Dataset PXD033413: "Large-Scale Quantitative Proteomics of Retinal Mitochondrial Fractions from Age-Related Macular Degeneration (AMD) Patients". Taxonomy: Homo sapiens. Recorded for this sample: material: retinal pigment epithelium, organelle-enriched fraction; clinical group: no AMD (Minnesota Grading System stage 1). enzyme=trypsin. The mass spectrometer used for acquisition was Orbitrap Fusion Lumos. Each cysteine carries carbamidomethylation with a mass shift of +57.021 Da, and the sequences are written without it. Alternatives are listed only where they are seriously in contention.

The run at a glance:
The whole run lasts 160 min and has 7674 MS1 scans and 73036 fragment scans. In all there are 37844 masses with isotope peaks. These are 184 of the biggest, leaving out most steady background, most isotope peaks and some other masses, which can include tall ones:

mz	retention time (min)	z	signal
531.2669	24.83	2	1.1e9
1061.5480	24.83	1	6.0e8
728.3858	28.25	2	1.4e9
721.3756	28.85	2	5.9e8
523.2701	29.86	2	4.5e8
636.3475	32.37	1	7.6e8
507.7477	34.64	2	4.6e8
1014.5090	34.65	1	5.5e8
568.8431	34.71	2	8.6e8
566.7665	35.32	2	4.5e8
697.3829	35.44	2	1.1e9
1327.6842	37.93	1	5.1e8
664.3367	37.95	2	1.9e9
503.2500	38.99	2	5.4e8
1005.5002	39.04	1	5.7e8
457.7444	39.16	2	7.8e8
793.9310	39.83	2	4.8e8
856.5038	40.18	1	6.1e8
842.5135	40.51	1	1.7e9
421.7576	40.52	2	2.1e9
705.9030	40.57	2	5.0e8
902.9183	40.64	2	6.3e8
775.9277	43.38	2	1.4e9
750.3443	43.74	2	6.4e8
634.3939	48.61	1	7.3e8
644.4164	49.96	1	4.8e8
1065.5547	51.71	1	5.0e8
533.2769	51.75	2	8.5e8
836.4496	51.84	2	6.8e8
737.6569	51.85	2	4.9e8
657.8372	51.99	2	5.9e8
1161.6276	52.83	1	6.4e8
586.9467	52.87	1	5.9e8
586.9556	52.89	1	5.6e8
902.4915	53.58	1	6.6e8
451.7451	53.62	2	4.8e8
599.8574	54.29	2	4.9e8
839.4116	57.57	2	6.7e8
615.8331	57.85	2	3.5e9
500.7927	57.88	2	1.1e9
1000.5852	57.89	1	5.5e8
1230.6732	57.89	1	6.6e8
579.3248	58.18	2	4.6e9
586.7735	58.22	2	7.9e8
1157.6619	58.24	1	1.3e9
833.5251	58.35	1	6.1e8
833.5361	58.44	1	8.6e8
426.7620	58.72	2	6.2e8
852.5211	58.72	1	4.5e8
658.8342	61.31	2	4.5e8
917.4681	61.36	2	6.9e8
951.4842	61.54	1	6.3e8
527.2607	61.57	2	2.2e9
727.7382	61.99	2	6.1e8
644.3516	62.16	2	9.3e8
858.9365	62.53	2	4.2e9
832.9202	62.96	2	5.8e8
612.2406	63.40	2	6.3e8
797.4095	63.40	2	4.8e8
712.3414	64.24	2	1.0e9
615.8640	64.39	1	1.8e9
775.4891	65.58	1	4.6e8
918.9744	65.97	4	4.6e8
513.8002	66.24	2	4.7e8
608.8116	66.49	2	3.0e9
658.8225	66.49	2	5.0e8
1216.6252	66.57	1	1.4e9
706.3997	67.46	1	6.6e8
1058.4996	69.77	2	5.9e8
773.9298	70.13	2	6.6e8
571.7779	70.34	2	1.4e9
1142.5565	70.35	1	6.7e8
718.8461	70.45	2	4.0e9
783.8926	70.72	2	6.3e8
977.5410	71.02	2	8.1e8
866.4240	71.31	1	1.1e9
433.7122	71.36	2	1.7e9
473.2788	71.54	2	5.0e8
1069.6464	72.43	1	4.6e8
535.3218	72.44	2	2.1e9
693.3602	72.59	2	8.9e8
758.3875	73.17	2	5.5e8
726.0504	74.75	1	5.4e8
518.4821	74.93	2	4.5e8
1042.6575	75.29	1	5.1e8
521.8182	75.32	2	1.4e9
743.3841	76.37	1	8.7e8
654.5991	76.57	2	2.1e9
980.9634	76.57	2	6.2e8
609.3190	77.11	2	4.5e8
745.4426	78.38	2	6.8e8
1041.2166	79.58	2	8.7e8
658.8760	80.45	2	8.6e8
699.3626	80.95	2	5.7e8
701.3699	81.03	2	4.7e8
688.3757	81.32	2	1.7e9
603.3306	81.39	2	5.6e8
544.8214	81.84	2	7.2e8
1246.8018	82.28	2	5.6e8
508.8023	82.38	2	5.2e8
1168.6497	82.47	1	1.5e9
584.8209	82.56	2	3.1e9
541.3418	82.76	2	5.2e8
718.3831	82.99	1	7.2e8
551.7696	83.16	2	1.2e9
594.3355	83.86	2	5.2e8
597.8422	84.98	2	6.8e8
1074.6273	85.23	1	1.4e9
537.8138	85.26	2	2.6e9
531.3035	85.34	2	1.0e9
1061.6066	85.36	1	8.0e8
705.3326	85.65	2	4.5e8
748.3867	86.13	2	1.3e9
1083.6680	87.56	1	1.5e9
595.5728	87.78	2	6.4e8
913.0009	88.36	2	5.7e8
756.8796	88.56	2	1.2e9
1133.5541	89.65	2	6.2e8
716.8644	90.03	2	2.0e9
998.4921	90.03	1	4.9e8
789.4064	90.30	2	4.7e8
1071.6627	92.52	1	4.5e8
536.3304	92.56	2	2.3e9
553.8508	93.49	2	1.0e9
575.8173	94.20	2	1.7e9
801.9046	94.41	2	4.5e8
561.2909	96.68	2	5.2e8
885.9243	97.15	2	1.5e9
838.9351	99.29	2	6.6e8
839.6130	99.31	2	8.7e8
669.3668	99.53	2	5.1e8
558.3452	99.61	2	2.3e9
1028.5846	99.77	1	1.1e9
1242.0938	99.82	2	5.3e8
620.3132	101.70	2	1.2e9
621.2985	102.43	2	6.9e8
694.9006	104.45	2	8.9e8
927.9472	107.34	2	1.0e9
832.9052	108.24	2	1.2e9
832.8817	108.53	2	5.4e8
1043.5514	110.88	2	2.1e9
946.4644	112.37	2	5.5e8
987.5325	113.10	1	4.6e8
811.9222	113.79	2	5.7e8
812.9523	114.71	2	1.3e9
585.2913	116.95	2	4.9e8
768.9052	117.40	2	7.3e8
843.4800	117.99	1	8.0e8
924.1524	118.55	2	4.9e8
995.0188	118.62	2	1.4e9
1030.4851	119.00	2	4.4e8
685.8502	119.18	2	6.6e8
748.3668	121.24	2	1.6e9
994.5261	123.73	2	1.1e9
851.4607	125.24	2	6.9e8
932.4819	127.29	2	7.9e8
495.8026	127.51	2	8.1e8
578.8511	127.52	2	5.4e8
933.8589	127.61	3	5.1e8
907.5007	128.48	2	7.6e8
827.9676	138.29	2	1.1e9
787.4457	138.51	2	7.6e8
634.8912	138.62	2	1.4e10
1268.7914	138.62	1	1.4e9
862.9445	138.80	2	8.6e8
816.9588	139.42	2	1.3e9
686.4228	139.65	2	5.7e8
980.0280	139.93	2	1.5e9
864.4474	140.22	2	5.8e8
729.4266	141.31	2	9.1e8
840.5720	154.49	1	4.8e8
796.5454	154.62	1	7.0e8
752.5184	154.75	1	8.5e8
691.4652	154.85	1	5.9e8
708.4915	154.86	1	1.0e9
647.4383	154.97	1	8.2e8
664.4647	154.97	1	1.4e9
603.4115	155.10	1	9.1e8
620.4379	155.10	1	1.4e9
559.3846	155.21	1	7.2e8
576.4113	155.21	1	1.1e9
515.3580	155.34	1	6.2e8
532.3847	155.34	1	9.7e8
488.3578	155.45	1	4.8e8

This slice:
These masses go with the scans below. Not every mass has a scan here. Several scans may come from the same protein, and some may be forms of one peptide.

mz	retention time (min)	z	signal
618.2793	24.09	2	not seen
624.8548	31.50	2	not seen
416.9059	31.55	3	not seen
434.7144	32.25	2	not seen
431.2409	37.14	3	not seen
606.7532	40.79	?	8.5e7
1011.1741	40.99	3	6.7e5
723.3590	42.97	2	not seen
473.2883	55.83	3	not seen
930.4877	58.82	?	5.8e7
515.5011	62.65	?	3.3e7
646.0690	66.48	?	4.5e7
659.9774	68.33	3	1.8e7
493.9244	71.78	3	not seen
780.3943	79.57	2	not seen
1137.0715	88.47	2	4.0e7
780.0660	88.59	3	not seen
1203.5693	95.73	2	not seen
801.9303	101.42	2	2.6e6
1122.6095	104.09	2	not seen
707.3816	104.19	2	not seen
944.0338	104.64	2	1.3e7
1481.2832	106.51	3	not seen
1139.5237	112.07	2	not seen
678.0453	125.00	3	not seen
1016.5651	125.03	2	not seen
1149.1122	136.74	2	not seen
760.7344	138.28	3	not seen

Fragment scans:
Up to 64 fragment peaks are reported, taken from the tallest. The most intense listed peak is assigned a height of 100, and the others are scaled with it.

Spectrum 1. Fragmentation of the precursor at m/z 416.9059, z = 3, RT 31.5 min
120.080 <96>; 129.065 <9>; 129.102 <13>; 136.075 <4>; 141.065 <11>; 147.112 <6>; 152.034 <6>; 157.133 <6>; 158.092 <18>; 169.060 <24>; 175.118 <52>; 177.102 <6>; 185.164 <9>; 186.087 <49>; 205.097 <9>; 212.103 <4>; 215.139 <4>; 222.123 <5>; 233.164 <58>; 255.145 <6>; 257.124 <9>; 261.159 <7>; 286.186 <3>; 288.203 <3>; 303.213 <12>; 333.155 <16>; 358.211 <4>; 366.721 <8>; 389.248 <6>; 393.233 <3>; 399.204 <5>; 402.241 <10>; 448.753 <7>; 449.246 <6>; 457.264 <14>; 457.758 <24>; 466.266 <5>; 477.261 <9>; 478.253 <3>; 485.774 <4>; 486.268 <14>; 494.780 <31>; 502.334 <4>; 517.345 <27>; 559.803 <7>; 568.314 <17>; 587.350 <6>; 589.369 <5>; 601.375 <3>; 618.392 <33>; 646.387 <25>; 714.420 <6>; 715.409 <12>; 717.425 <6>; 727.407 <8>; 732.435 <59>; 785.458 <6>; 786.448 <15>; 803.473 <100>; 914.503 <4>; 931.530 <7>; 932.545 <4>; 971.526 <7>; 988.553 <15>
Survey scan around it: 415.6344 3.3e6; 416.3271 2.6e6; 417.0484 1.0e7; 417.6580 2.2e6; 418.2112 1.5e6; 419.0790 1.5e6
Peak identities:
120.08 → immonium F
158.09 → y(1)-17
175.12 → y(1)
177.10 → internal FG-28
186.09 → internal GQ
205.10 → internal FG
215.14 → internal TL
233.16 → a(2)
257.12 → internal GQA
261.16 → b(2)
286.19 → y(2)-17
303.21 → y(2)
333.16 → internal FGQ
358.21 → y(6)-17(2+)
366.72 → y(6)(2+)
393.23 → y(7)-18(2+)
402.24 → y(7)(2+)
457.26 → y(8)-18(2+)
457.76 → y(8)-17(2+)
466.27 → y(8)(2+)
485.77 → y(9)-18(2+)
486.27 → y(9)-17(2+)
494.78 → y(9)(2+)
517.35 → y(4)
559.80 → y(10)-17(2+)
568.31 → y(10)(2+)
618.39 → y(5)
714.42 → y(6)-18
715.41 → y(6)-17
732.44 → y(6)
785.46 → y(7)-18
786.45 → y(7)-17
803.47 → y(7)
914.50 → y(8)-17
931.53 → y(8)
971.53 → y(9)-17
988.55 → y(9)
Best candidate: IFGQANTTLKR (near certain)

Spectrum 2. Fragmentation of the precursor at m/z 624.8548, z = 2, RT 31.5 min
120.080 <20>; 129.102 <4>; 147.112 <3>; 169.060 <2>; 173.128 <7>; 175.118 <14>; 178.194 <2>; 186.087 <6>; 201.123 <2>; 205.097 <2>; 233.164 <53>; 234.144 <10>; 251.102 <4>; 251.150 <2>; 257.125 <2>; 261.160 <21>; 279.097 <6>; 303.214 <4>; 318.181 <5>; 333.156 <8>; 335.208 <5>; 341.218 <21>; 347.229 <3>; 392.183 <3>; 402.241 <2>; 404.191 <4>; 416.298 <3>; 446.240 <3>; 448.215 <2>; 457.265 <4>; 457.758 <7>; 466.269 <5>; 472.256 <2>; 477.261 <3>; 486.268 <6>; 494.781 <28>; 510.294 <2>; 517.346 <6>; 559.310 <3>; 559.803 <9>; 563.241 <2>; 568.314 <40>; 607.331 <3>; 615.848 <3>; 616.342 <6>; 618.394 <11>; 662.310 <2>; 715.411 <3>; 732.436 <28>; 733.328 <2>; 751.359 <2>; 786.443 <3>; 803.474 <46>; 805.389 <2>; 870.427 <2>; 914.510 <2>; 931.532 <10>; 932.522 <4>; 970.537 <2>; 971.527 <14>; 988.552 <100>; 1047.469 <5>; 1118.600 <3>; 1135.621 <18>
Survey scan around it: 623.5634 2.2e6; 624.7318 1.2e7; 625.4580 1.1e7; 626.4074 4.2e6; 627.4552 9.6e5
Same neutral mass as scan 1, in a different charge state and at about the same time. Recurring here: scan 1's y(6), y(7), y(7)(2+), y(8), y(8)(2+), y(9), y(9)(2+) and y(10)(2+).
Peak identities:
120.08 → immonium F
175.12 → y(1)
186.09 → internal GQ
205.10 → internal FG
233.16 → a(2)
257.13 → internal GQA
261.16 → b(2)
303.21 → y(2)
318.18 → b(3)
333.16 → internal FGQ
402.24 → y(7)(2+)
404.19 → internal FGQA
416.30 → y(3)
446.24 → b(4)
457.27 → y(8)-18(2+)
457.76 → y(8)-17(2+)
466.27 → y(8)(2+)
486.27 → y(9)-17(2+)
494.78 → y(9)(2+)
517.35 → y(4)
559.31 → y(10)-18(2+)
559.80 → y(10)-17(2+)
568.31 → y(10)(2+)
615.85 → precursor-18(2+)
616.34 → precursor-17(2+)
618.39 → y(5)
715.41 → y(6)-17
732.44 → y(6)
786.44 → y(7)-17
803.47 → y(7)
914.51 → y(8)-17
931.53 → y(8)
970.54 → y(9)-18
971.53 → y(9)-17
988.55 → y(9)
1118.60 → y(10)-17
1135.62 → y(10)
Best candidate: IFGQANTTLKR (near certain)

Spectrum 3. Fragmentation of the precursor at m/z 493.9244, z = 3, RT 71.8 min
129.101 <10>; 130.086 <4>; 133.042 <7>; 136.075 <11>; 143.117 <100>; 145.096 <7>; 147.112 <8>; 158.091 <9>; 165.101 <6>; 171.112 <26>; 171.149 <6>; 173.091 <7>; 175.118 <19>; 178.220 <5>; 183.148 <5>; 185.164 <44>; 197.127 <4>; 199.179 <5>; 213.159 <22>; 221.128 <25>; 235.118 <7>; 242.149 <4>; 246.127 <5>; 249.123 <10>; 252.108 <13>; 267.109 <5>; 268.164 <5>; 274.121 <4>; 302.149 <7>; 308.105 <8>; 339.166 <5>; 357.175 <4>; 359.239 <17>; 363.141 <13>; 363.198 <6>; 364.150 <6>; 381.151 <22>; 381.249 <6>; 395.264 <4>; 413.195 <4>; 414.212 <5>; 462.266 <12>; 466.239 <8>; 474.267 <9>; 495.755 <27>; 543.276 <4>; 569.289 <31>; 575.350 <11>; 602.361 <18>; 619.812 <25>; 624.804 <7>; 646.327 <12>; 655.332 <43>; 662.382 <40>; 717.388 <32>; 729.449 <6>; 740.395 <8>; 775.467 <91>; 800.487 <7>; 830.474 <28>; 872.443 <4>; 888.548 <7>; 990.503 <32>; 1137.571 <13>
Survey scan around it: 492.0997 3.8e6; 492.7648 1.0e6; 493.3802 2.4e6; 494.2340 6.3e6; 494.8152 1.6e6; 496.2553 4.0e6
Peak identities:
133.04 → immonium C(cam)
143.12 → a(2)
145.10 → internal AT-28
158.09 → y(1)-17
171.11 → b(2)
173.09 → internal AT
175.12 → y(1)
221.13 → internal TF-28
242.15 → b(3)
246.13 → internal CL-28
249.12 → internal TF
274.12 → internal CL
308.11 → internal FC
359.24 → y(3)
474.27 → y(4)
495.76 → y(8)(2+)
569.29 → y(9)(2+)
602.36 → y(5)
619.81 → y(10)(2+)
646.33 → y(11)-18(2+)
655.33 → y(11)(2+)
717.39 → y(6)
830.47 → y(7)
990.50 → y(8)
1137.57 → y(9)
Best candidate: GLATFCLDKDALR (near certain)

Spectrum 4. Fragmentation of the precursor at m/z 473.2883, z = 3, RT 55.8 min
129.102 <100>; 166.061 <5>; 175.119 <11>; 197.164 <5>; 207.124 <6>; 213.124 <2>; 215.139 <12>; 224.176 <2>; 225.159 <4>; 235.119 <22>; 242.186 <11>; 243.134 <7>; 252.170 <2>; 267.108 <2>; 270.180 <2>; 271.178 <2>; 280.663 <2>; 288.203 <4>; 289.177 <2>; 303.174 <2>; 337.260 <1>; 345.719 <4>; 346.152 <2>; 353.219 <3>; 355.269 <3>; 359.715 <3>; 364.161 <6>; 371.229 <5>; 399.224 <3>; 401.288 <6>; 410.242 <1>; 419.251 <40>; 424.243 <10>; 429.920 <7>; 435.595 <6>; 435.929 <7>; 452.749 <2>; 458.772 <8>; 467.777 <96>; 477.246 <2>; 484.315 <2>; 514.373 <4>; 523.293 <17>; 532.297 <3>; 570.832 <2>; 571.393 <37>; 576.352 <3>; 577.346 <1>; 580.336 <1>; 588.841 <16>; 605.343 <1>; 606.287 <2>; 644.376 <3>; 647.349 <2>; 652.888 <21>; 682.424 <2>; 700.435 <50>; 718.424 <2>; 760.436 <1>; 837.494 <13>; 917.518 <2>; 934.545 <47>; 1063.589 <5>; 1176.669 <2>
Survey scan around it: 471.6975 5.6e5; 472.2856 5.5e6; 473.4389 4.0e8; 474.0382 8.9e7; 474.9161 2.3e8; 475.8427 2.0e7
Peak identities:
175.12 → y(1)
207.12 → internal PH-28
215.14 → internal LE-28
224.18 → b(2)-18
225.16 → b(2)-17
235.12 → internal PH
242.19 → b(2)
243.13 → internal LE
267.11 → internal HE
271.18 → y(2)-17
288.20 → y(2)
337.26 → b(3)-18
346.15 → internal EPH-18
353.22 → internal KLE-18
355.27 → b(3)
359.72 → b(6)(2+)
364.16 → internal EPH
371.23 → internal KLE
401.29 → y(3)
410.24 → y(7)-18(2+)
419.25 → y(7)(2+)
435.60 → y(11)(3+)
435.93 → y(11)(3+) M+1
452.75 → b(8)(2+)
458.77 → y(8)-18(2+)
467.78 → y(8)(2+)
477.25 → internal LEPH
484.32 → b(4)
514.37 → y(4)
523.29 → y(9)-18(2+)
532.30 → y(9)(2+)
571.39 → y(5)
588.84 → y(10)(2+)
644.38 → y(11)-17(2+)
647.35 → internal PHEGLL
652.89 → y(11)(2+)
682.42 → y(6)-18
700.44 → y(6)
718.42 → b(6)
837.49 → y(7)
917.52 → y(8)-17
934.55 → y(8)
1063.59 → y(9)
1176.67 → y(10)
Best candidate: LKLEPHEGLLLR (near certain)

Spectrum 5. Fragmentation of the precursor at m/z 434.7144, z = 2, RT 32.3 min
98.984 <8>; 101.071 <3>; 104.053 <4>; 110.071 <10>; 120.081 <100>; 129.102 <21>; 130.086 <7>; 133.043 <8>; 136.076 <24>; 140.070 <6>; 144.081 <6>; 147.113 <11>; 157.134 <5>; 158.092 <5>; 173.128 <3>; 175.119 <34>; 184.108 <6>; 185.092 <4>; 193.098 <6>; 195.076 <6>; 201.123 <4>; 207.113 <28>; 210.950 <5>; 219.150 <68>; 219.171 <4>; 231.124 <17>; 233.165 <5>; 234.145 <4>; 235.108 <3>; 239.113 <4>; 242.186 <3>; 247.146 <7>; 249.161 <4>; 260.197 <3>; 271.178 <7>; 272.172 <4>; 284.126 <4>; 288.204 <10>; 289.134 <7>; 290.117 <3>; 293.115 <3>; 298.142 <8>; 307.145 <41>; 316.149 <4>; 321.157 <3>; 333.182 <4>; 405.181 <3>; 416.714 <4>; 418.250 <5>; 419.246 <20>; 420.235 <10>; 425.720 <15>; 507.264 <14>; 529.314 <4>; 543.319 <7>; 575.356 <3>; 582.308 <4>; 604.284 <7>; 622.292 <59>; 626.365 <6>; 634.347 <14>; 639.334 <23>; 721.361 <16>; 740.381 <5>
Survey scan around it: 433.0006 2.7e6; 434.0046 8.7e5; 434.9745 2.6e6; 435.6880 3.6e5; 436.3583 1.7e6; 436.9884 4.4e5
Peak identities:
120.08 → immonium F
129.10 → y(1)-18
130.09 → y(1)-17
133.04 → immonium C(cam)
147.11 → y(1)
173.13 → internal SI-28
201.12 → internal SI
219.15 → a(2)
247.15 → b(2)
289.13 → y(2)-18
290.12 → y(2)-17
307.15 → y(2)
420.24 → y(3)
507.26 → y(4)
604.28 → y(5)-18
622.29 → y(5)
721.36 → y(6)
Best candidate: FVDSICK (near certain)

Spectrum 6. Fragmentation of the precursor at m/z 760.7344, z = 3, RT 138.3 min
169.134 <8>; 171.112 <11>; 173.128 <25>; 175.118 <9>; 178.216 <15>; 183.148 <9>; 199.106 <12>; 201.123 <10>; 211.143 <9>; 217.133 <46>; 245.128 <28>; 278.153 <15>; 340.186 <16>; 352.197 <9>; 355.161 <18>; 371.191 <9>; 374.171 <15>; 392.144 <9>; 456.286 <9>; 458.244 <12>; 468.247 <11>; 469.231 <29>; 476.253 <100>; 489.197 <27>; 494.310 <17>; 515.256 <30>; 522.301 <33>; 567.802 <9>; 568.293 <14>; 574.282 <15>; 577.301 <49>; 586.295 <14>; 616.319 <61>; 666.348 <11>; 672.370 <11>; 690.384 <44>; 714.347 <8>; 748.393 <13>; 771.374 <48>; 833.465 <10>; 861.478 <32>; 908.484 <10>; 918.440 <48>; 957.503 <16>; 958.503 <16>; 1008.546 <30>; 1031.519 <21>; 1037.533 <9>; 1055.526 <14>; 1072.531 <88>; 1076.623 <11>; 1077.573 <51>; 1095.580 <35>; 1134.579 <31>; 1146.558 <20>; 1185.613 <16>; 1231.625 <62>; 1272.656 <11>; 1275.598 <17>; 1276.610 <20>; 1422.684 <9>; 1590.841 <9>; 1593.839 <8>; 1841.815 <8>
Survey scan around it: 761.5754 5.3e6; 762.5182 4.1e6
Peak identities:
171.11 → b(2)
173.13 → internal SI-28
199.11 → internal TP
201.12 → internal SI
278.15 → y(2)
340.19 → internal PEL
352.20 → internal TLH
458.24 → y(4)-18
476.25 → y(4)
494.31 → a(5)
522.30 → b(5)
574.28 → internal PELFS
577.30 → y(5)
672.37 → y(6)-18
690.38 → y(6)
748.39 → b(7)
861.48 → b(8)
957.50 → y(9)
958.50 → y(9) M+1
1008.55 → b(9)
1072.53 → y(10)
1077.57 → b(10)-18
1095.58 → b(10)
1185.61 → y(11)
1272.66 → y(12)
Best candidate: GITLHPELFSIDN[-17.0265]GLLTPTMK (likely)

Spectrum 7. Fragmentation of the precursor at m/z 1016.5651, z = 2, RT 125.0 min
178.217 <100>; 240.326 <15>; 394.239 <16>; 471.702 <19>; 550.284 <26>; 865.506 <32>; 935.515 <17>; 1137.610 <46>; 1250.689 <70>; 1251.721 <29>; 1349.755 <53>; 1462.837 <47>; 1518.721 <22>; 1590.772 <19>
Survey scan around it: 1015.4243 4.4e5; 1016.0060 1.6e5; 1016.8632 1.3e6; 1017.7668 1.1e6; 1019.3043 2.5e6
Peak identities:
550.28 → y(4)
865.51 → y(16)(2+)
935.52 → y(8)
1137.61 → y(10)
1250.69 → y(11)
1349.76 → y(12)
1462.84 → y(13)
Best candidate: GASSPGILVLTTGLSKPFMR (very likely)

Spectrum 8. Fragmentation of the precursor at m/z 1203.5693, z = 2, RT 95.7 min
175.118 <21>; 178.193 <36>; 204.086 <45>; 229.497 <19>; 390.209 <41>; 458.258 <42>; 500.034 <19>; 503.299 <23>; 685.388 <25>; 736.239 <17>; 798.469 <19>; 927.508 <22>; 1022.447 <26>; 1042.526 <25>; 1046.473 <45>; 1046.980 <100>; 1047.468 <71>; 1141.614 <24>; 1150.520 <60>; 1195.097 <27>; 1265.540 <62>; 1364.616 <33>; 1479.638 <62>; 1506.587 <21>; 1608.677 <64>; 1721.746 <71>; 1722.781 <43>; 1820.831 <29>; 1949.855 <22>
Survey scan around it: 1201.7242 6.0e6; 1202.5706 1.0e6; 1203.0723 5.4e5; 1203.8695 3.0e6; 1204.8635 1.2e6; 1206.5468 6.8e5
Peak identities:
175.12 → y(1)
390.21 → y(3)
458.26 → b(4)
503.30 → y(4)
685.39 → b(6)
798.47 → b(7)
927.51 → b(8)
1022.45 → y(8)
1042.53 → b(9)
1141.61 → b(10)
1150.52 → y(9)
1265.54 → y(10)
1364.62 → y(11)
1479.64 → y(12)
1608.68 → y(13)
1721.75 → y(14)
1820.83 → y(15)
Best candidate: KTLDQVLEDVDQCCQALSQR (near certain)

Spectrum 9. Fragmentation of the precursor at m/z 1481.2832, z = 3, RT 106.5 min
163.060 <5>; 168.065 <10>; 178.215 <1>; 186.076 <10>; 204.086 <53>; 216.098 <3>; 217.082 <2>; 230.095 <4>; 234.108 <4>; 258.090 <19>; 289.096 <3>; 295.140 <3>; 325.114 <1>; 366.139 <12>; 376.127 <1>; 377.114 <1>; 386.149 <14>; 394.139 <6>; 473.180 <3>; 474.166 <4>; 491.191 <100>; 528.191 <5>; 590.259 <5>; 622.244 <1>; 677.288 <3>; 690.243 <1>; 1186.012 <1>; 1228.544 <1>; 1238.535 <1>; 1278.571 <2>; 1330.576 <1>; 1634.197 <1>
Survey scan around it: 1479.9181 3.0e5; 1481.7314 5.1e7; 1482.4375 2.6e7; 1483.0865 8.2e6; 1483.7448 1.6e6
Peak identities: -
Best candidate: unassigned

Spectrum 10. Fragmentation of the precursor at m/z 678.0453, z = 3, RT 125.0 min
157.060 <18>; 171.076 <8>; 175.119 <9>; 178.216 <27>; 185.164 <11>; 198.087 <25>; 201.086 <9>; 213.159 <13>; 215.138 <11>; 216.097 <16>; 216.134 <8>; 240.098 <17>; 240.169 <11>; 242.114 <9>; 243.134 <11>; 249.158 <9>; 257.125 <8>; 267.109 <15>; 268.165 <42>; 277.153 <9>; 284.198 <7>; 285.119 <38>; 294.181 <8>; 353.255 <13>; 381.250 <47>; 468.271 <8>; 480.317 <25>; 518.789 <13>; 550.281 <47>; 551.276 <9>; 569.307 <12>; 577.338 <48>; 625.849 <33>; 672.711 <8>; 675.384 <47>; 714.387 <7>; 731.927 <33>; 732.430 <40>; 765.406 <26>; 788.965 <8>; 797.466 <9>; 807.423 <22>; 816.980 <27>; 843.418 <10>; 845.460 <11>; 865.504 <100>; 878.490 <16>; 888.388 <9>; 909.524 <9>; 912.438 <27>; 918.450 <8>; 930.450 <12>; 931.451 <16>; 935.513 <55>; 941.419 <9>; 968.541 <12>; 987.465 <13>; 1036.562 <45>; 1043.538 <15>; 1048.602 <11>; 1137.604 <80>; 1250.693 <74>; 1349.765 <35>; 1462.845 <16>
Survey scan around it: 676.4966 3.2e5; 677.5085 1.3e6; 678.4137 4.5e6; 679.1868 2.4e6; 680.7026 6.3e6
Same neutral mass as scan 7, at another charge and at about the same time. Recurring here: scan 7's y(4), y(8), y(10), y(11), y(12), y(13) and y(16)(2+).
Peak identities:
175.12 → y(1)
185.16 → internal LV-28
198.09 → b(3)-18
213.16 → internal LV
215.14 → internal LT
216.10 → b(3)
216.13 → internal SK
242.11 → internal SPG
268.17 → internal PGI
284.20 → internal GIL
285.12 → b(4)-18
381.25 → internal PGIL
480.32 → internal PGILV
518.79 → y(9)(2+)
550.28 → y(4)
569.31 → y(10)(2+)
625.85 → y(11)(2+)
675.38 → y(12)(2+)
731.93 → y(13)(2+)
732.43 → y(13)(2+) M+1
765.41 → y(6)
816.98 → y(15)(2+)
865.50 → y(16)(2+)
878.49 → y(7)
935.51 → y(8)
1036.56 → y(9)
1137.60 → y(10)
1250.69 → y(11)
1349.77 → y(12)
1462.85 → y(13)
Best candidate: GASSPGILVLTTGLSKPFMR (near certain)
Likely co-fragmented peptide: RLEDLSESIVNDFAYMK/3 at m/z 677.33, with b(7) 843.42, y(7) 888.39, b(8) 930.45, y(8) 987.47, b(9) 1043.54

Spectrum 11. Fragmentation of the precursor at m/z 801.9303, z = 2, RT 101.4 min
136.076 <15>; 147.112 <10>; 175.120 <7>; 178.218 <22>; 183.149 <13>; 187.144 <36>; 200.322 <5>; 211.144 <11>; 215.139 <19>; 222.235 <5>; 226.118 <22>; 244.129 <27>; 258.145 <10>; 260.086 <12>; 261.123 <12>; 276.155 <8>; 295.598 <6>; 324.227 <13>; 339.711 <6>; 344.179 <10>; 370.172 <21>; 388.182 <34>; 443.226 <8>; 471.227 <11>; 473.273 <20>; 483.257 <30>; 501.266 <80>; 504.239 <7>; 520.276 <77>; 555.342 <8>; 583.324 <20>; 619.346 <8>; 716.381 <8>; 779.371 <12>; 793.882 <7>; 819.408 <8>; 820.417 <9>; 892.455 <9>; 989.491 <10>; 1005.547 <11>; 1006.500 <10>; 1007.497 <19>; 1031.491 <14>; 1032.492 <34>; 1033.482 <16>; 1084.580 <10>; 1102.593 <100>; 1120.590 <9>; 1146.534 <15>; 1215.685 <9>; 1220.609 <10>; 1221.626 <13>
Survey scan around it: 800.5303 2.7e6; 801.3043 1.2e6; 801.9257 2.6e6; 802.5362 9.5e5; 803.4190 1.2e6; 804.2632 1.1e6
Peak identities:
147.11 → y(1)
183.15 → internal IP-28
211.14 → internal IP
244.13 → internal DK
258.15 → y(2)-18
260.09 → b(3)
276.16 → y(2)
324.23 → internal IPL
370.17 → b(4)-18
388.18 → b(4)
473.27 → a(5)
483.26 → b(5)-18
501.27 → b(5)
520.28 → y(4)
583.32 → internal PLLCV
619.35 → y(5)
779.37 → y(6)
892.46 → y(7)
1005.55 → y(8)
1084.58 → y(9)-18
1102.59 → y(9)
1215.69 → y(10)
Best candidate: SGDKIPLLCVPFEK (near certain)

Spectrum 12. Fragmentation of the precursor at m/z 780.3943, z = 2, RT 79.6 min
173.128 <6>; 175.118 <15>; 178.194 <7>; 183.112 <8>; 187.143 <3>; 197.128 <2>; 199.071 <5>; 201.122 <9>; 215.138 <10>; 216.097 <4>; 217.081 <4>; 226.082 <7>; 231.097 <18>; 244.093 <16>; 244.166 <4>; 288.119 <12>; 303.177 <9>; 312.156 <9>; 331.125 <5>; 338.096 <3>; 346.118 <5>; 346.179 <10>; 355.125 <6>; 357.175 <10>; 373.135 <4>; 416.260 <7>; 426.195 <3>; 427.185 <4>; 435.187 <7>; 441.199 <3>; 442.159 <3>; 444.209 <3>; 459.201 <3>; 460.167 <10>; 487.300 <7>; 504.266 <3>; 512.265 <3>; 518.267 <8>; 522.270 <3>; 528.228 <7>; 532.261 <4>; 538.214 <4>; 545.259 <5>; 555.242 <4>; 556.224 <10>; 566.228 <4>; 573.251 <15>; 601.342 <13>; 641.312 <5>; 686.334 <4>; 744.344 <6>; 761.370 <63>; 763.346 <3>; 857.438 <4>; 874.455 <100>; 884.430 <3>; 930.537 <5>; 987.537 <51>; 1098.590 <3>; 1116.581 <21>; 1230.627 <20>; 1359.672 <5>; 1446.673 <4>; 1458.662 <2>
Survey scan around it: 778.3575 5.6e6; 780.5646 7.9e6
Peak identities:
173.13 → a(2)
175.12 → y(1)
183.11 → b(2)-18
199.07 → internal SE-18
201.12 → b(2)
216.10 → internal EN-28
217.08 → internal SE
226.08 → internal EN-18
244.09 → internal EN
303.18 → y(2)
312.16 → b(3)-18
331.13 → internal SEN
346.12 → internal CNA
355.13 → internal ENE-18
357.18 → internal NEI
373.14 → internal ENE
416.26 → y(3)
426.20 → b(4)-18
427.19 → b(4)-17
444.21 → b(4)
459.20 → internal ICNA
460.17 → internal SENE
487.30 → y(4)
545.26 → a(5)
555.24 → b(5)-18
556.22 → b(5)-17
573.25 → b(5)
601.34 → y(5)
686.33 → b(6)
744.34 → y(6)-17
761.37 → y(6)
874.46 → y(7)
987.54 → y(8)
1116.58 → y(9)
1230.63 → y(10)
1359.67 → y(11)
Best candidate: LSENEIICNALQR (near certain)

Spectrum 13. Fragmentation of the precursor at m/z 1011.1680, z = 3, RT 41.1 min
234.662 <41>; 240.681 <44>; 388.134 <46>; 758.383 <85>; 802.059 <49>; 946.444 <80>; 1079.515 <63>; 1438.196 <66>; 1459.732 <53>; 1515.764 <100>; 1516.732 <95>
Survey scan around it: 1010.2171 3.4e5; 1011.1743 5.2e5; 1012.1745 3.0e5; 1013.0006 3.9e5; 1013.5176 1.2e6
Peak identities: -
Best candidate: unknown

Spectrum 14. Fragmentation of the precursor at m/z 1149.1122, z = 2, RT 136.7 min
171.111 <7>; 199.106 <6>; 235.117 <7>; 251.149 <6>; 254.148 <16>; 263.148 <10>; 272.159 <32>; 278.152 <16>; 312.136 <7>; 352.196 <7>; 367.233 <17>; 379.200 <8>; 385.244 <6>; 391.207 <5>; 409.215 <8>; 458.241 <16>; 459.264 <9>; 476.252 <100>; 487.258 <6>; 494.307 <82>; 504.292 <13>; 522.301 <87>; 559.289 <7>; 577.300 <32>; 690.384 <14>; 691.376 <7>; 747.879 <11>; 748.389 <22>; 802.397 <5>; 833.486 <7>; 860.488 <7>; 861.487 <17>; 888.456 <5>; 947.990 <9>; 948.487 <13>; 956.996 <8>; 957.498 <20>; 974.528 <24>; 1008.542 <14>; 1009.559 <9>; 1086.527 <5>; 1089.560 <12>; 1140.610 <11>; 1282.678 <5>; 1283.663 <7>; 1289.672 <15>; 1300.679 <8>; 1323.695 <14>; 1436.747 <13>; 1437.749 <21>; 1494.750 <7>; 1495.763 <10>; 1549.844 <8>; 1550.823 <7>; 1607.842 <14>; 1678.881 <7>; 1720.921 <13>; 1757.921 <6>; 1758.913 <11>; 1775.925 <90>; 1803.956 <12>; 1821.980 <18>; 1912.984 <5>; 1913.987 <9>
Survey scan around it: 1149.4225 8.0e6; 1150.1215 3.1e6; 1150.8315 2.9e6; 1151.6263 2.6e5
Peak identities:
171.11 → b(2)
199.11 → internal TP
235.12 → internal HP
251.15 → internal LH
254.15 → b(3)-18
272.16 → b(3)
278.15 → y(2)
352.20 → internal TLH
367.23 → b(4)-18
379.20 → y(3)
385.24 → b(4)
458.24 → y(4)-18
476.25 → y(4)
494.31 → a(5)
504.29 → b(5)-18
522.30 → b(5)
559.29 → y(5)-18
577.30 → y(5)
690.38 → y(6)
747.88 → b(14)(2+)
748.39 → b(7)
833.49 → a(8)
860.49 → y(8)
861.49 → b(8)
888.46 → y(16)(2+)
947.99 → y(17)-18(2+)
948.49 → y(17)-17(2+)
957.00 → y(17)(2+)
957.50 → y(9)-17
974.53 → y(9)
1008.54 → b(9)
1089.56 → y(10)
1140.61 → precursor-17(2+)
1289.67 → y(12)
1323.70 → b(12)
1436.75 → y(13)
1437.75 → b(13)
1494.75 → b(14)
1495.76 → b(14) M+1
1549.84 → y(14)
1607.84 → b(15)
1678.88 → y(15)
1720.92 → b(16)
1757.92 → y(16)-18
1758.91 → y(16)-17
1775.93 → y(16)
1803.96 → b(17)-18
1821.98 → b(17)
1912.98 → y(17)
1913.99 → y(17) M+1
Best candidate: GITLHPELFSIDNGLLTPTMK (near certain)

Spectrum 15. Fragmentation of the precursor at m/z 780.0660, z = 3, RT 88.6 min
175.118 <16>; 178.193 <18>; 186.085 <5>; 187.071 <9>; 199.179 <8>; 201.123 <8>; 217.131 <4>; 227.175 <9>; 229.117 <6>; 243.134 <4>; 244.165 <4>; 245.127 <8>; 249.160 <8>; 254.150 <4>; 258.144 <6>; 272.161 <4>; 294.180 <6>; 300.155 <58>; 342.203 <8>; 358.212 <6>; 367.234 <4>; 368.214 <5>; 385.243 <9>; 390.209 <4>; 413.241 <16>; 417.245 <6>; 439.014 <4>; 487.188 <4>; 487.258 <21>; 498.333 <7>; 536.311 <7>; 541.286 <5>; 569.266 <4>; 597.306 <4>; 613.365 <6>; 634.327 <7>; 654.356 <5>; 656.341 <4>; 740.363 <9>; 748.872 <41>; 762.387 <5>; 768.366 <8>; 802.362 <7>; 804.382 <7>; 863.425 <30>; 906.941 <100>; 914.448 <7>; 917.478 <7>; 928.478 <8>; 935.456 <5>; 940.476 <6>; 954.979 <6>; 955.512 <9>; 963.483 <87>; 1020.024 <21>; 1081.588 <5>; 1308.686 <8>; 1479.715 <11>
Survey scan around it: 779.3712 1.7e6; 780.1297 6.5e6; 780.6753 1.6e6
Peak identities:
175.12 → y(1)
187.07 → b(2)
199.18 → internal LL-28
201.12 → internal LS
227.18 → internal LL
229.12 → internal DL
243.13 → internal LE
272.16 → a(3)
300.16 → b(3)
342.20 → internal DLL
385.24 → a(4)
413.24 → b(4)
417.25 → y(3)
569.27 → internal PGREE
740.36 → y(13)-17(2+)
748.87 → y(13)(2+)
804.38 → y(14)-17(2+)
863.43 → y(15)(2+)
906.94 → y(16)(2+)
928.48 → y(8)
954.98 → y(17)-17(2+)
963.48 → y(17)(2+)
1020.02 → y(18)(2+)
1479.72 → y(13)-17
Best candidate: ADLLLSTQPGREEGS[+27.9949]PLELER (long shot)

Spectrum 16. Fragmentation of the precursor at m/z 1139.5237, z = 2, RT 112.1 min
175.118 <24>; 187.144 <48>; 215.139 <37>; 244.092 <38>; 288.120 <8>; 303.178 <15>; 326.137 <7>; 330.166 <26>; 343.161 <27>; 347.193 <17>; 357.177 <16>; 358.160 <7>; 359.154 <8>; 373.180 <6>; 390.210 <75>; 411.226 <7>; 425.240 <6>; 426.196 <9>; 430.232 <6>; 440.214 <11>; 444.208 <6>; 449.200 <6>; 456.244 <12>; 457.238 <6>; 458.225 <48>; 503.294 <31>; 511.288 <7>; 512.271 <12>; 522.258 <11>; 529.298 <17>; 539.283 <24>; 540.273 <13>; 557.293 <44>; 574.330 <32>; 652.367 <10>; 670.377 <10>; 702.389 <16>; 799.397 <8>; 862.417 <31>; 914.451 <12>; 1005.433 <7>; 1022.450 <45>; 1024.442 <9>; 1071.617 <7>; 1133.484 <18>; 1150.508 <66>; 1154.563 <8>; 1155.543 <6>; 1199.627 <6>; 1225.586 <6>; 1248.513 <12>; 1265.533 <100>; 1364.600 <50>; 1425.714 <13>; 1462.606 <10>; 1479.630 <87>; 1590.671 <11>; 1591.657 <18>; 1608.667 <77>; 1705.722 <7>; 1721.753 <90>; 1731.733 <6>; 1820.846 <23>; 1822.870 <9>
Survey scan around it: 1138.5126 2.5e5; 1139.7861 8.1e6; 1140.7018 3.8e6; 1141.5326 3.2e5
Compared with scan 8, the neutral mass is about 128.09 Da lighter. Shared peaks include that scan's y(4), y(8), y(9), y(10), y(11), y(12), y(13) and y(14). Shifted by that mass: scan 8's b(4) to 330.17 (b(3) here), b(6) to 557.29 (b(5) here), b(7) to 670.38 (b(6) here), b(9) to 914.45 (b(8) here).
Peak identities:
175.12 → y(1)
187.14 → a(2)
215.14 → b(2)
244.09 → internal DQ
303.18 → y(2)
330.17 → b(3)
343.16 → internal DQV
357.18 → internal LDQ
358.16 → internal LED
373.18 → y(3)-17
390.21 → y(3)
430.23 → a(4)
440.21 → b(4)-18
456.24 → internal LDQV
458.23 → b(4)
503.29 → y(4)
529.30 → a(5)
539.28 → b(5)-18
557.29 → b(5)
574.33 → y(5)
652.37 → b(6)-18
670.38 → b(6)
702.39 → y(6)
862.42 → y(7)
914.45 → b(8)
1005.43 → y(8)-17
1022.45 → y(8)
1133.48 → y(9)-17
1150.51 → y(9)
1248.51 → y(10)-17
1265.53 → y(10)
1364.60 → y(11)
1462.61 → y(12)-17
1479.63 → y(12)
1590.67 → y(13)-18
1591.66 → y(13)-17
1608.67 → y(13)
1721.75 → y(14)
Best candidate: TLDQVLEDVDQCCQALSQR (near certain)

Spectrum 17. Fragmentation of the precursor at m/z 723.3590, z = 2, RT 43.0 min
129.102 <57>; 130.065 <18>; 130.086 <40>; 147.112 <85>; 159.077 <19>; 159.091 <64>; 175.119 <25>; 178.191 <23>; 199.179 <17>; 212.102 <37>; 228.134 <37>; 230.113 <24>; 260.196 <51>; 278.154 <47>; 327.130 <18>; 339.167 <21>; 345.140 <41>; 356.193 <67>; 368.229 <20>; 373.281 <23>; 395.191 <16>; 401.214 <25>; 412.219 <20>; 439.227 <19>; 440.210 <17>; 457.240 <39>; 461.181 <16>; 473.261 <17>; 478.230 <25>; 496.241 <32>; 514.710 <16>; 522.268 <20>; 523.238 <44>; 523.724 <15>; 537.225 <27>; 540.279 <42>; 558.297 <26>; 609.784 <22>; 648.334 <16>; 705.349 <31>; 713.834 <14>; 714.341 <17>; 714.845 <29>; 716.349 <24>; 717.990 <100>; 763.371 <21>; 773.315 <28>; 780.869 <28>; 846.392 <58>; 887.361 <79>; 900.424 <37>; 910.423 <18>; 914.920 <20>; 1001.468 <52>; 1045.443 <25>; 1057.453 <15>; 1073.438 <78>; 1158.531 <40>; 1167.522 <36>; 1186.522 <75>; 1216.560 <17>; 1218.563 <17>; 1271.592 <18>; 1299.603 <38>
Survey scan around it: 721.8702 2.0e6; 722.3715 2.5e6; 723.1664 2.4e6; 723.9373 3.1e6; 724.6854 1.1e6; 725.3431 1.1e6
Peak identities:
129.10 → y(1)-18
130.09 → y(1)-17
147.11 → y(1)
159.09 → immonium W
260.20 → y(2)
373.28 → y(3)
537.23 → b(9)(2+)
558.30 → y(9)(2+)
714.85 → precursor-17(2+)
773.32 → b(7)
887.36 → b(8)
1045.44 → a(9)
1073.44 → b(9)
1158.53 → a(10)
1186.52 → b(10)
1299.60 → b(11)
Best candidate: NTDRGNDNWLIK (near certain)
Likely co-fragmented peptide: GTADVTHDLQEMK/2 at m/z 722.84, with b(2) 159.08, b(3) 230.11, y(2) 278.15, b(4) 345.14, y(5) 648.33, y(7) 900.42, b(9) 910.42, y(8) 1001.47, b(11) 1167.52

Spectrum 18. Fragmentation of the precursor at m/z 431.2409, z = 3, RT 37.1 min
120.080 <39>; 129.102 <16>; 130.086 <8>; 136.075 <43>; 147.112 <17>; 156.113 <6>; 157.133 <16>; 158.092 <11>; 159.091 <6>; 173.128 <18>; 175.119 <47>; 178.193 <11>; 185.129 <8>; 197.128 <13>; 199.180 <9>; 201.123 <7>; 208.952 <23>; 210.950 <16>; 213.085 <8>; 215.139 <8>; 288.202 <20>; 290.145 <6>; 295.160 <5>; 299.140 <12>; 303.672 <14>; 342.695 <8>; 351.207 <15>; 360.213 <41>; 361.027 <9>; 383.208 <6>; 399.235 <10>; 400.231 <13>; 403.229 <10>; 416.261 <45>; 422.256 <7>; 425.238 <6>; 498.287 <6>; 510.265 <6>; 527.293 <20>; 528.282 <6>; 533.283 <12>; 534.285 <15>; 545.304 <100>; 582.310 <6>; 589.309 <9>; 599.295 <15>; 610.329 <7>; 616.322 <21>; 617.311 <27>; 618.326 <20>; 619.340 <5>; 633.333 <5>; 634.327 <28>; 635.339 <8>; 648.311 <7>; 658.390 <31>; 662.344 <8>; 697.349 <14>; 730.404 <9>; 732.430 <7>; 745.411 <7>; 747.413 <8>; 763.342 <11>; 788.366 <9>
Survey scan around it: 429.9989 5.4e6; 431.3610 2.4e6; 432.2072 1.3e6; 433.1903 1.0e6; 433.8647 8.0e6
Peak identities:
120.08 → immonium F
158.09 → y(1)-17
173.13 → internal SL-28
175.12 → y(1)
201.12 → internal SL
288.20 → y(2)
383.21 → b(3)-17
399.24 → y(3)-17
400.23 → b(3)
416.26 → y(3)
425.24 → precursor-18(3+)
527.29 → y(4)-18
528.28 → y(4)-17
545.30 → y(4)
582.31 → y(9)(2+)
616.32 → b(5)-18
634.33 → b(5)
658.39 → y(5)
745.41 → y(6)
747.41 → b(6)
Best candidate: KRDFSLEQLR (near certain)

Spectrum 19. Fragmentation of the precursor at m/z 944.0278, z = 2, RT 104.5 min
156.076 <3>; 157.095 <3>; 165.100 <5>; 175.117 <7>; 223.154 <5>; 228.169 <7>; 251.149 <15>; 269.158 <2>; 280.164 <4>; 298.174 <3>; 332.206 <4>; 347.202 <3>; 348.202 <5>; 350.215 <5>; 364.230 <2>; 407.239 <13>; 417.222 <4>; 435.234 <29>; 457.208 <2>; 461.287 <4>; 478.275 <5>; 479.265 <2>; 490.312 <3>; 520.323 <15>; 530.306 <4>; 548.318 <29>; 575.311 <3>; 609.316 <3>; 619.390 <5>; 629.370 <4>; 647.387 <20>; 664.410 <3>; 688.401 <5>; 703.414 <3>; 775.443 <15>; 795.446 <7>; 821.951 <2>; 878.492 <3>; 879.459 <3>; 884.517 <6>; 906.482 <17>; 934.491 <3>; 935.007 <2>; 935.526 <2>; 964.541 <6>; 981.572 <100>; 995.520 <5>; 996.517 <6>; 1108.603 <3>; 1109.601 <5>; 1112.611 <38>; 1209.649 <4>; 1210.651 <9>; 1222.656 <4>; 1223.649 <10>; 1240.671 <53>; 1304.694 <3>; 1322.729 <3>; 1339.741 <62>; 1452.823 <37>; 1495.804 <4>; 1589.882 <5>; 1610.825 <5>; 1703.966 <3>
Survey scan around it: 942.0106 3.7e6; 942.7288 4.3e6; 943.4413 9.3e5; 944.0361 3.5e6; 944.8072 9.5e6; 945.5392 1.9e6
Peak identities:
157.10 → a(2)
175.12 → y(1)
223.15 → internal LH-28
251.15 → internal LH
280.16 → b(3)-18
298.17 → b(3)
347.20 → y(3)
348.20 → internal PLH
350.22 → internal HLV
407.24 → a(4)
417.22 → b(4)-18
435.23 → b(4)
461.29 → internal PLHL
478.28 → internal HLVQ
520.32 → a(5)
530.31 → b(5)-18
548.32 → b(5)
575.31 → y(5)
619.39 → a(6)
629.37 → b(6)-18
647.39 → b(6)
688.40 → y(6)
775.44 → b(7)
795.45 → y(14)(2+)
878.49 → a(8)
884.52 → y(8)
906.48 → b(8)
935.53 → precursor-17(2+)
964.54 → y(9)-17
981.57 → y(9)
1112.61 → y(10)
1222.66 → y(11)-18
1223.65 → y(11)-17
1240.67 → y(11)
1339.74 → y(12)
1452.82 → y(13)
1589.88 → y(14)
Best candidate: SPLHLVQMPPVIVETAR (near certain)

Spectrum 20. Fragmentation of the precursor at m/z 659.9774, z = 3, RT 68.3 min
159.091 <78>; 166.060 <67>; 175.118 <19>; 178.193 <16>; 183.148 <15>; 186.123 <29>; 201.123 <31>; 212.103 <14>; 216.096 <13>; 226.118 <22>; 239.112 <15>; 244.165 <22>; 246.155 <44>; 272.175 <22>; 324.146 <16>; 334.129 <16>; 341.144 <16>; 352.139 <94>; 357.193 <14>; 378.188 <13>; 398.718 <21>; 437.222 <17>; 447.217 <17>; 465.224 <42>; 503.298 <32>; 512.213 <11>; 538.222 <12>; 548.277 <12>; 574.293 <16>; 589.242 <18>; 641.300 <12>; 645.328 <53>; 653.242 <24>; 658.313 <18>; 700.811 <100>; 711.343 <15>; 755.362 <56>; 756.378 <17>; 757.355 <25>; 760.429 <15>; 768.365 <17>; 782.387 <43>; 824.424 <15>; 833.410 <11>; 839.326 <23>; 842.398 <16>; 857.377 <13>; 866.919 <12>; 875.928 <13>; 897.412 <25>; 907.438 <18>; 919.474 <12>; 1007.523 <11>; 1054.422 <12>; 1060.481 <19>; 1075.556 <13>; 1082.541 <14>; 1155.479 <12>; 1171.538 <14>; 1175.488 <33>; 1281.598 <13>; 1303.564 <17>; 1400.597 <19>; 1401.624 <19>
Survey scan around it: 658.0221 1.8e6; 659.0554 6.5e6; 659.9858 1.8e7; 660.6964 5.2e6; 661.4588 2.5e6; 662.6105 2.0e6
Peak identities:
159.09 → immonium W
166.06 → b(1)
175.12 → y(1)
226.12 → internal PQ
246.16 → y(2)
324.15 → a(2)
334.13 → b(2)-18
341.14 → internal PQD
352.14 → b(2)
437.22 → a(3)
447.22 → b(3)-18
465.22 → b(3)
574.29 → y(5)
645.33 → y(6)
700.81 → y(12)(2+)
757.36 → y(13)(2+)
782.39 → y(7)
897.41 → y(8)
1060.48 → y(9)
1175.49 → y(10)
1303.56 → y(11)
1400.60 → y(12)
Best candidate: [+27.9949]-HWILPQDYDHAQAEAR (very likely)

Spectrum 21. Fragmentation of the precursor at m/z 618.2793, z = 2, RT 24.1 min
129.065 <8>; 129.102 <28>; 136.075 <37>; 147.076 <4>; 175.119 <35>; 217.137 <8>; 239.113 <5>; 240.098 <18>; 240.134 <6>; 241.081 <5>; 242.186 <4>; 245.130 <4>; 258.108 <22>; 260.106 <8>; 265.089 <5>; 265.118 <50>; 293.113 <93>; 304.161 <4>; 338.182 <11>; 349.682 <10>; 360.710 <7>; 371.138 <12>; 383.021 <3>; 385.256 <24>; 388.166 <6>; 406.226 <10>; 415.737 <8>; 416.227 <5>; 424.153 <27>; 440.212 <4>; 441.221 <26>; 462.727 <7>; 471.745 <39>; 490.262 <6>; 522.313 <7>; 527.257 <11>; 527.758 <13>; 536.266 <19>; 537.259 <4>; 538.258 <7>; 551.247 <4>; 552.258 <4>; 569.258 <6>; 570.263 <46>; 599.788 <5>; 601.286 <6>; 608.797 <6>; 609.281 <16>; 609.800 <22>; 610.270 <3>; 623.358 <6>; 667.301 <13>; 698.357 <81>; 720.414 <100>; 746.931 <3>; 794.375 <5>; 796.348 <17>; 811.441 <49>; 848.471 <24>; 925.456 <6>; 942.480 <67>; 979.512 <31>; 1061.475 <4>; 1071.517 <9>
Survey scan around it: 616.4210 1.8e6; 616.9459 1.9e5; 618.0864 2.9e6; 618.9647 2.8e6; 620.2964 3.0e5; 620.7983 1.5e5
Peak identities:
136.08 → immonium Y
175.12 → y(1)
338.18 → y(2)
440.21 → b(4)
462.73 → y(7)(2+)
538.26 → y(4)
551.25 → b(5)-18
569.26 → b(5)
609.28 → precursor-18(2+)
667.30 → y(5)
796.35 → y(6)
Best candidate: [-17.0265]-QAEKEEAEYR (very likely)

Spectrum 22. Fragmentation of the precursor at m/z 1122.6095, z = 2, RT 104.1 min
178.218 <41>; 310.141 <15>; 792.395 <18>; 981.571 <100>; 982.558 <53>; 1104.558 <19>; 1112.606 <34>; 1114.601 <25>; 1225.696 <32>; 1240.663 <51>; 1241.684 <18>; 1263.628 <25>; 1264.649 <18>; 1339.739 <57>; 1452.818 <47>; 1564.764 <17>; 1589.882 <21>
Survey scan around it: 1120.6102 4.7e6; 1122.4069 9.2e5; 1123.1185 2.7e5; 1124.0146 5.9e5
Compared with scan 19, the neutral mass is about 357.16 Da heavier. The peaks in common include scan 19's y(9), y(10), y(11), y(12), y(13) and y(14). Moved by the same mass: scan 19's b(4) to 792.40 (b(7) here), b(8) to 1263.63 (b(11) here).
Peak identities:
792.40 → b(7)
981.57 → y(9)
1112.61 → y(10)
1114.60 → b(10)-18
1240.66 → y(11)
1263.63 → b(11)
1339.74 → y(12)
1452.82 → y(13)
1589.88 → y(14)
Best candidate: DNKSPLHLVQMPPVIVETAR (very likely)

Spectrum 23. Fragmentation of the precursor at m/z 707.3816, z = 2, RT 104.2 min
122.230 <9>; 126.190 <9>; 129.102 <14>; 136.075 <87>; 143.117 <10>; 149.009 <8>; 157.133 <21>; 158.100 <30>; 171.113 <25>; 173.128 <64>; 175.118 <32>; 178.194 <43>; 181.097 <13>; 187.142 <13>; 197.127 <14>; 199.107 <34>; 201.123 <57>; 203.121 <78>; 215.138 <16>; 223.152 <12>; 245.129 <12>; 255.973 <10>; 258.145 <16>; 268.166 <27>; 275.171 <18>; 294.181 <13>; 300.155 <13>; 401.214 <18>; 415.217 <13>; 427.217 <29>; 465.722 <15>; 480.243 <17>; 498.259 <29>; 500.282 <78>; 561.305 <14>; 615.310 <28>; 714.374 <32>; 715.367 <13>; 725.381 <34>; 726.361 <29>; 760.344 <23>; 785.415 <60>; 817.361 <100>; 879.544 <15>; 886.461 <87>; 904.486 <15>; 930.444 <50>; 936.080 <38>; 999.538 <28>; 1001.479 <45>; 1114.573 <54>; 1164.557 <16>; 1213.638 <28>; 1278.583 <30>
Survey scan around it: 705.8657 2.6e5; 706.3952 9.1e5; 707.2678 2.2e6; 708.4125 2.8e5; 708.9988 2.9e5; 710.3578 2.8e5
Peak identities:
173.13 → a(2)
175.12 → y(1)
201.12 → b(2)
401.21 → y(3)
415.22 → b(4)
500.28 → y(4)
615.31 → y(5)
714.37 → y(6)
785.42 → y(7)
886.46 → y(8)
999.54 → y(9)
1114.57 → y(10)
1213.64 → y(11)
Best candidate: SLVDLTAVDVPT[+27.9949]R (very likely)

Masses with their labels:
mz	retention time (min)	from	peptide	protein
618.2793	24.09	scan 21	[-17.0265]-QAEKEEAEYR	IGF1R
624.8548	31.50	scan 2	IFGQANTTLKR	ACSL1
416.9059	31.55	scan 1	IFGQANTTLKR	ACSL1
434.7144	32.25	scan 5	FVDSICK	TMEM135
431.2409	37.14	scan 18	KRDFSLEQLR	PGRMC2
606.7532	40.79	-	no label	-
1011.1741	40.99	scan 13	no label	-
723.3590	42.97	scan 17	NTDRGNDNWLIK	PI4K2A
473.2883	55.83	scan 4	LKLEPHEGLLLR	SLC3A2
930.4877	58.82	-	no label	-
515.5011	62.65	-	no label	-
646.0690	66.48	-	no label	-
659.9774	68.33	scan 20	[+27.9949]-HWILPQDYDHAQAEAR	RCN1
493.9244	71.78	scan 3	GLATFCLDKDALR	PGRMC2
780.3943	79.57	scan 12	LSENEIICNALQR	CALCOCO2
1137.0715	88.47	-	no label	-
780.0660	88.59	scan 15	ADLLLSTQPGREEGS[+27.9949]PLELER (only a guess)	SLC3A2, if the peptide is right
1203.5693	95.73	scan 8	KTLDQVLEDVDQCCQALSQR	MTX2
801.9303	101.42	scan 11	SGDKIPLLCVPFEK	TRAPPC9
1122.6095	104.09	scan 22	DNKSPLHLVQMPPVIVETAR	PI4K2A
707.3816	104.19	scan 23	SLVDLTAVDVPT[+27.9949]R	NDUFS3
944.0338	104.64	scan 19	SPLHLVQMPPVIVETAR	PI4K2A
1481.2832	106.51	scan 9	no label	-
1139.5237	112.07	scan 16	TLDQVLEDVDQCCQALSQR	MTX2
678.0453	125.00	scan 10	GASSPGILVLTTGLSKPFMR	ARHGEF7
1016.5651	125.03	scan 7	GASSPGILVLTTGLSKPFMR	ARHGEF7
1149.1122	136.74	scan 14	GITLHPELFSIDNGLLTPTMK	ACSL1
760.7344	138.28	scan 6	GITLHPELFSIDN[-17.0265]GLLTPTMK (uncertain)	ACSL1, if the peptide is right

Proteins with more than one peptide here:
- Scans 1, 2 and 14: 2 peptides of Long-chain-fatty-acid--CoA ligase 1 (ACSL1, P33121). These scans cover residues 377-387 and 655-675 of its 698 residues. Scan 6 may belong here too.
- Scans 3 and 18: 2 peptides of Membrane-associated progesterone receptor component 2 (PGRMC2, O15173). These scans cover residues 100-109 and 154-166 of its 223 residues.
- Scans 8 and 16: 2 peptides of Metaxin-2 (MTX2, O75431). These scans cover residues 177-196 of its 263 residues.
- Scans 17, 19 and 22: 3 peptides of Phosphatidylinositol 4-kinase type 2-alpha (PI4K2A, Q9BTU6). These scans cover residues 306-317 and 436-455 of its 479 residues.